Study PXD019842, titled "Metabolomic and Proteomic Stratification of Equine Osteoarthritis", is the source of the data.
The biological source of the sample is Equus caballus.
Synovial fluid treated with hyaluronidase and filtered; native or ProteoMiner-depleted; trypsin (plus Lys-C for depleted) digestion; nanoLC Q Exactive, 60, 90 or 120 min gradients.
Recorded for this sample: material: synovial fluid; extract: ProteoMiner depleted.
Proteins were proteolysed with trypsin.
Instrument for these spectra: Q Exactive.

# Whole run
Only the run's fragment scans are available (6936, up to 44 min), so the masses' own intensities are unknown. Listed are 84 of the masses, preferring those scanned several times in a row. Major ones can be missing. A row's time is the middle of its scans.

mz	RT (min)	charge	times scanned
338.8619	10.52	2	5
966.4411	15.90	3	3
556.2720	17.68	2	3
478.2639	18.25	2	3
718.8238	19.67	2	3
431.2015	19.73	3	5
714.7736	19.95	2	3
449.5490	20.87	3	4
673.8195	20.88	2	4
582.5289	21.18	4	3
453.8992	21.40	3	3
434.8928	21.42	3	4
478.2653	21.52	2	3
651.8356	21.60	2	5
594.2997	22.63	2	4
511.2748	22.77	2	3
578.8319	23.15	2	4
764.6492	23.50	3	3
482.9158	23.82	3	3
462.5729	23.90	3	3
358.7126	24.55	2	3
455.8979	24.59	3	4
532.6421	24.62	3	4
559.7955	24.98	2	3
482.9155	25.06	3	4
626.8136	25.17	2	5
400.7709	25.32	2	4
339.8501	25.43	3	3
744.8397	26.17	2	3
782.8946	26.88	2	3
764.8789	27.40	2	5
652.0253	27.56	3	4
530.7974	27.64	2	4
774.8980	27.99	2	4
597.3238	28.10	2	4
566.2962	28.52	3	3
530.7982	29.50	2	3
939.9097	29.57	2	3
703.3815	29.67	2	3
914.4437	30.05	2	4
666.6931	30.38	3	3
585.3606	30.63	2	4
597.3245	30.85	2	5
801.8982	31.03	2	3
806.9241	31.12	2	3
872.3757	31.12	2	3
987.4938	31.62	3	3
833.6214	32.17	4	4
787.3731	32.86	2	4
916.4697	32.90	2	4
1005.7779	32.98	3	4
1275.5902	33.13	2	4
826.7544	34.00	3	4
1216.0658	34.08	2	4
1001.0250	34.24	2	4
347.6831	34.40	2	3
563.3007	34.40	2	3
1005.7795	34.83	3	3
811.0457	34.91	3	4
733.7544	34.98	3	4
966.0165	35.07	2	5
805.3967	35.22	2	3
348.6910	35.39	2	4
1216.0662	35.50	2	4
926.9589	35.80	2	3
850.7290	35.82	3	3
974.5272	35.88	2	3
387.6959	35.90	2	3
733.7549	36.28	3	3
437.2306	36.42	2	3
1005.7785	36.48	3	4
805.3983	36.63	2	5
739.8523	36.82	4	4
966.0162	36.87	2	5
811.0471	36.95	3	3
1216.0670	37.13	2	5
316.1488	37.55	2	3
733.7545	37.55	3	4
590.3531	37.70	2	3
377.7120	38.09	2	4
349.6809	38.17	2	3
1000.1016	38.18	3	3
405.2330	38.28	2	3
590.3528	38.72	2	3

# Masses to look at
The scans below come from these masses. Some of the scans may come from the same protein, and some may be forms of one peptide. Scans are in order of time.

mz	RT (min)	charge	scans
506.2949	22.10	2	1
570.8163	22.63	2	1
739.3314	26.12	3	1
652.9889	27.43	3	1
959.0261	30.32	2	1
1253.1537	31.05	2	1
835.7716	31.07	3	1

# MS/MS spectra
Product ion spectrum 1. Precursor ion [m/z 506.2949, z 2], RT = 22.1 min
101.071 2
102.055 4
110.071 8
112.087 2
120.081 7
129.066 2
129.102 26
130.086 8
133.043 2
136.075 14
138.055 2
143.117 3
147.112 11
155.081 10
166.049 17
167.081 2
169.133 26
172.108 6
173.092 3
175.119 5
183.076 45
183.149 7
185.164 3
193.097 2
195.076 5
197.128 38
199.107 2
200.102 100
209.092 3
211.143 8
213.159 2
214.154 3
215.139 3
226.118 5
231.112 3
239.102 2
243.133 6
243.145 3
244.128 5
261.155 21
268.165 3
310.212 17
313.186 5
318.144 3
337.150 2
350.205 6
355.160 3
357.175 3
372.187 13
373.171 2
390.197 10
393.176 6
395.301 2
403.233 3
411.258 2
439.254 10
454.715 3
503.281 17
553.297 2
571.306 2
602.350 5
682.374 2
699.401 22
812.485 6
Candidates: {"AQLPVIENK": "99%"}
Labelled peaks: 147.112 [y1], 261.155 [y2], 390.197 [y3], 503.281 [y4], 602.350 [y5], 699.401 [y6], 350.205 [y6++], 812.485 [y7], 200.102 [b2], 313.186 [b3], 129.102 [y1-H2O], 130.086 [y1-NH3], 243.145 [y2-H2O], 244.128 [y2-NH3], 372.187 [y3-H2O], 373.171 [y3-NH3], 682.374 [y6-NH3], 183.076 [b2-NH3], 172.108 [a2], 169.133 [int PV-CO], 183.149 [int LP-CO], 185.164 [int VI-CO], 197.128 [int PV], 211.143 [int LP], 213.159 [int VI], 215.139 [int IE-CO], 243.133 [int IE], 310.212 [int LPV], 357.175 [int IEN], 439.254 [int PVIE], 553.297 [int PVIEN], 101.071 [imm. Q], 102.055 [imm. E]

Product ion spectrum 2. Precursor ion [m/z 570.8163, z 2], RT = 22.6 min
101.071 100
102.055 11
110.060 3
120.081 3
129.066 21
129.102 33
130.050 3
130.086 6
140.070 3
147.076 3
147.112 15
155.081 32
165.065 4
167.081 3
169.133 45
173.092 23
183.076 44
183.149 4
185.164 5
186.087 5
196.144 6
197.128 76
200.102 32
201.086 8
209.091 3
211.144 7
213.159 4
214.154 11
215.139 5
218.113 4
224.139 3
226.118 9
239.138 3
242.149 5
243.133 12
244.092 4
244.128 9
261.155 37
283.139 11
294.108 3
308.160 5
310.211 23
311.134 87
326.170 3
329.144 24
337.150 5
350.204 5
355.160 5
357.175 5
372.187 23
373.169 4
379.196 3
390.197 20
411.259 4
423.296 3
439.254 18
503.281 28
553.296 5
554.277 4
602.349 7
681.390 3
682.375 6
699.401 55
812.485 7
Against scan 1, the neutral mass is about 129.04 Da heavier. The peaks in common include scan 1's y1, y2, y3, y4, y5, y6, y6++ and y7. Moved by the same mass: scan 1's b2 to 329.144 (b3 here).
Candidates: {"EAQLPVIENK": "99%"}
Labelled peaks: 147.112 [y1], 261.155 [y2], 390.197 [y3], 503.281 [y4], 602.349 [y5], 699.401 [y6], 350.204 [y6++], 812.485 [y7], 201.086 [b2], 329.144 [b3], 129.102 [y1-H2O], 130.086 [y1-NH3], 244.128 [y2-NH3], 372.187 [y3-H2O], 373.169 [y3-NH3], 681.390 [y6-H2O], 682.375 [y6-NH3], 183.076 [b2-H2O], 311.134 [b3-H2O], 102.055 [a1], 173.092 [a2], 169.133 [int PV-CO], 183.149 [int LP-CO], 185.164 [int VI-CO], 197.128 [int PV], 200.102 [int AQ], 211.144 [int LP], 213.159 [int VI], 214.154 [int QL-CO], 215.139 [int IE-CO], 242.149 [int QL], 243.133 [int IE], 244.092 [int EN], 310.211 [int LPV], 357.175 [int IEN], 423.296 [int LPVI], 439.254 [int PVIE], 553.296 [int PVIEN], 101.071 [imm. Q]

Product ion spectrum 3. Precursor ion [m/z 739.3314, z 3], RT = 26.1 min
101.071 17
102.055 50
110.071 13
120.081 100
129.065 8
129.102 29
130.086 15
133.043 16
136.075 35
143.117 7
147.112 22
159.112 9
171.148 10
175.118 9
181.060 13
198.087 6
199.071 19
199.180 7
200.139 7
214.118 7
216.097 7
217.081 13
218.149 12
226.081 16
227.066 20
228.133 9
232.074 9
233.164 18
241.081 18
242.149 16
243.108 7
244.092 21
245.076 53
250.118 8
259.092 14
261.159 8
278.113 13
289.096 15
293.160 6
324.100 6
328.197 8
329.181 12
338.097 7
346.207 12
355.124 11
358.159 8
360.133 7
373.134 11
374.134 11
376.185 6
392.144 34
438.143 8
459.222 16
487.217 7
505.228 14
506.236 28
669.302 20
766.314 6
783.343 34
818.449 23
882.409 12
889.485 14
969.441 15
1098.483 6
Candidates: {"EDFILQNEEESVNYC(+57.02)QAK": "99%"}
Labelled peaks: 147.112 [y1], 218.149 [y2], 346.207 [y3], 506.236 [y4], 669.302 [y5], 783.343 [y6], 882.409 [y7], 969.441 [y8], 1098.483 [y9], 245.076 [b2], 392.144 [b3], 505.228 [b4], 129.102 [y1-H2O], 130.086 [y1-NH3], 200.139 [y2-H2O], 328.197 [y3-H2O], 329.181 [y3-NH3], 766.314 [y6-NH3], 227.066 [b2-H2O], 374.134 [b3-H2O], 487.217 [b4-H2O], 102.055 [a1], 217.081 [a2], 214.118 [int VN], 216.097 [int NE-CO], 226.081 [int NE-H2O], 233.164 [int FI-CO], 241.081 [int EE-H2O], 242.149 [int LQ], 243.108 [int QN], 244.092 [int NE], 250.118 [int NY-CO], 259.092 [int EE], 261.159 [int FI], 278.113 [int NY], 289.096 [int C(+57.02)Q], 324.100 [int YC(+57.02)], 355.124 [int NEE-H2O], 360.133 [int C(+57.02)QA], 373.134 [int NEE], 376.185 [int DFI], 438.143 [int NYC(+57.02)], 101.071 [imm. Q], 120.081 [imm. F], 133.043 [imm. C(cam)], 136.075 [imm. Y]

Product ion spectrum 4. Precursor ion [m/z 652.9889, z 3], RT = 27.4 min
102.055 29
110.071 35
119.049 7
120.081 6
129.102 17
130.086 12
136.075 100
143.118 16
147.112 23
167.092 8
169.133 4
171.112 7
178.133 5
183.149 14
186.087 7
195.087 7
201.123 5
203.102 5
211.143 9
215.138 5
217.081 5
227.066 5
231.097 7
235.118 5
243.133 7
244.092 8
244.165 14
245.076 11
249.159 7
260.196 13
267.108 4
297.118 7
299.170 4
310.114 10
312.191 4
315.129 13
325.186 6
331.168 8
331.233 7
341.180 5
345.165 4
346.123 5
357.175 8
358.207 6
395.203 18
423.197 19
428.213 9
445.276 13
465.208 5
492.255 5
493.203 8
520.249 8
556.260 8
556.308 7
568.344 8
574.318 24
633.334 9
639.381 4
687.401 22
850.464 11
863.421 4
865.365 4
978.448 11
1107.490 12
Candidates: {"LDGHPITEDEYLENALK": "99%"}
Labelled peaks: 147.112 [y1], 260.196 [y2], 331.233 [y3], 445.276 [y4], 574.318 [y5], 687.401 [y6], 850.464 [y7], 423.197 [b4], 520.249 [b5], 633.334 [b6], 863.421 [b8], 978.448 [b9], 1107.490 [b10], 129.102 [y1-H2O], 130.086 [y1-NH3], 556.308 [y5-H2O], 201.123 [a2], 395.203 [a4], 492.255 [a5], 167.092 [int GH-CO], 183.149 [int PI-CO], 186.087 [int NA], 195.087 [int GH], 203.102 [int TE-CO], 211.143 [int PI], 215.138 [int IT], 217.081 [int ED-CO], 227.066 [int ED-H2O], 231.097 [int TE], 235.118 [int HP], 243.133 [int LE], 244.092 [int EN], 245.076 [int ED], 297.118 [int ENA-H2O], 299.170 [int NAL], 310.114 [int DGH], 312.191 [int PIT], 315.129 [int ENA], 346.123 [int TED], 357.175 [int LEN], 428.213 [int LENA], 556.260 [int PITED], 102.055 [imm. E], 110.071 [imm. H], 136.075 [imm. Y]

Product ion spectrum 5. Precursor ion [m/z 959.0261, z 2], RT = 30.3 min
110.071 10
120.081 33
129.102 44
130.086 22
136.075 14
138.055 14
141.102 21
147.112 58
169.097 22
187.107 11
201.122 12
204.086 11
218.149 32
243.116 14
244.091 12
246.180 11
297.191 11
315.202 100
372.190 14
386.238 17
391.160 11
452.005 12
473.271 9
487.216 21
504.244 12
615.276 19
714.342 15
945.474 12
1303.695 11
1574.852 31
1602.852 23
Candidates: {"ILDRFGNEVTSVLSAPAK": "90%"}
Labelled peaks: 147.112 [y1], 218.149 [y2], 315.202 [y3], 386.238 [y4], 473.271 [y5], 945.474 [b8], 1602.852 [b15], 129.102 [y1-H2O], 130.086 [y1-NH3], 201.122 [y2-NH3], 297.191 [y3-H2O], 1574.852 [a15], 141.102 [int AP-CO], 169.097 [int AP], 187.107 [int SV], 244.091 [int NE], 120.081 [imm. F]

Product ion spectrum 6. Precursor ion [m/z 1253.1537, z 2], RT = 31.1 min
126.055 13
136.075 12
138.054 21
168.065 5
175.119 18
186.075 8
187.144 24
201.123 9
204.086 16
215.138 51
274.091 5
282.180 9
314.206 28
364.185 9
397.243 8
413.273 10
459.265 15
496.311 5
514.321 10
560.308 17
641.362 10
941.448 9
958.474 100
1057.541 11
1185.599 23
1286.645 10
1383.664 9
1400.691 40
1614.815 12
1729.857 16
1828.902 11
Candidates: {"TLVVTYVDTINTGAVPC(+57.02)LENAVR": "99%"}
Labelled peaks: 175.119 [y1], 459.265 [y4], 958.474 [y8], 1057.541 [y9], 1185.599 [y11], 1286.645 [y12], 1400.691 [y13], 1614.815 [y15], 1729.857 [y16], 1828.902 [y17], 215.138 [b2], 314.206 [b3], 413.273 [b4], 514.321 [b5], 941.448 [y8-NH3], 1383.664 [y13-NH3], 496.311 [b5-H2O], 187.144 [a2], 201.123 [int VT], 364.185 [int VTY], 136.075 [imm. Y]

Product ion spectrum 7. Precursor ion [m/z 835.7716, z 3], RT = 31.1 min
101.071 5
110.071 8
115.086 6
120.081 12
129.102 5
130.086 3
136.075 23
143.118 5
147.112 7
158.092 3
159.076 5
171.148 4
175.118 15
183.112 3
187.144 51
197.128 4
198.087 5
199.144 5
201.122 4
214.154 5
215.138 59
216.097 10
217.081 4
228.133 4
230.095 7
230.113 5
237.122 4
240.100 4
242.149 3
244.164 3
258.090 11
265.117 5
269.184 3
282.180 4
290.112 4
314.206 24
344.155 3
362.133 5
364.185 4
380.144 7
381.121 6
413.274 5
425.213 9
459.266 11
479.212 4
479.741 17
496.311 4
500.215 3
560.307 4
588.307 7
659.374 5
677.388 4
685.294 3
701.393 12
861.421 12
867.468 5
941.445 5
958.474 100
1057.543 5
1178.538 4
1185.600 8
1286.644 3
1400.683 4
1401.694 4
The same neutral mass as scan 6, in a different charge state and at about the same time. The peaks in common include that scan's b4, y1, y4, y8, y9, y11, y12 and y13.
Candidates: {"TLVVTYVDTINTGAVPC(+57.02)LENAVR": "99%"}
Labelled peaks: 175.118 [y1], 459.266 [y4], 588.307 [y5], 701.393 [y6], 861.421 [y7], 958.474 [y8], 479.741 [y8++], 1057.543 [y9], 1185.600 [y11], 1286.644 [y12], 1400.683 [y13], 215.138 [b2], 314.206 [b3], 413.274 [b4], 677.388 [b6], 158.092 [y1-NH3], 941.445 [y8-NH3], 197.128 [b2-H2O], 496.311 [b5-H2O], 659.374 [b6-H2O], 187.144 [a2], 159.076 [int TG], 171.148 [int VV-CO], 183.112 [int VT-H2O], 198.087 [int NT-H2O], 199.144 [int VV], 201.122 [int VT], 216.097 [int NT], 217.081 [int DT], 228.133 [int IN], 230.095 [int PC(+57.02)-CO], 230.113 [int TGA], 237.122 [int TY-CO], 258.090 [int PC(+57.02)], 265.117 [int TY], 344.155 [int NTGA], 364.185 [int VTY], 479.212 [int TYVD], 500.215 [int PC(+57.02)LE], 685.294 [int PC(+57.02)LENA], 136.075 [imm. Y], 1401.694 [y13 isotope]

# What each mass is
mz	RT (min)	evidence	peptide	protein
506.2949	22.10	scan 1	AQLPVIENK	PLG
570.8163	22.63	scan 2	EAQLPVIENK	PLG
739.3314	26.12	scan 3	EDFILQNEEESVNYC(+57.02)QAK	GBP6
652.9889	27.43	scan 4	LDGHPITEDEYLENALK	GBP6
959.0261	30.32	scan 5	ILDRFGNEVTSVLSAPAK	GBP6
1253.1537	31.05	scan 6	TLVVTYVDTINTGAVPC(+57.02)LENAVR	GBP6
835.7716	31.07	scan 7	TLVVTYVDTINTGAVPC(+57.02)LENAVR	GBP6

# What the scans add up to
- Scans 1 and 2: 2 peptides of Plasminogen (PLG, A0A9L0SQ87). These scans cover residues 786-795 of its 878 residues.
- Scans 3, 4, 5, 6 and 7: 4 peptides of Guanylate binding protein family member 6 (GBP6, A0A3Q2LTG3). These scans cover residues 189-205, 294-316, 392-409 and 596-613 of its 629 residues.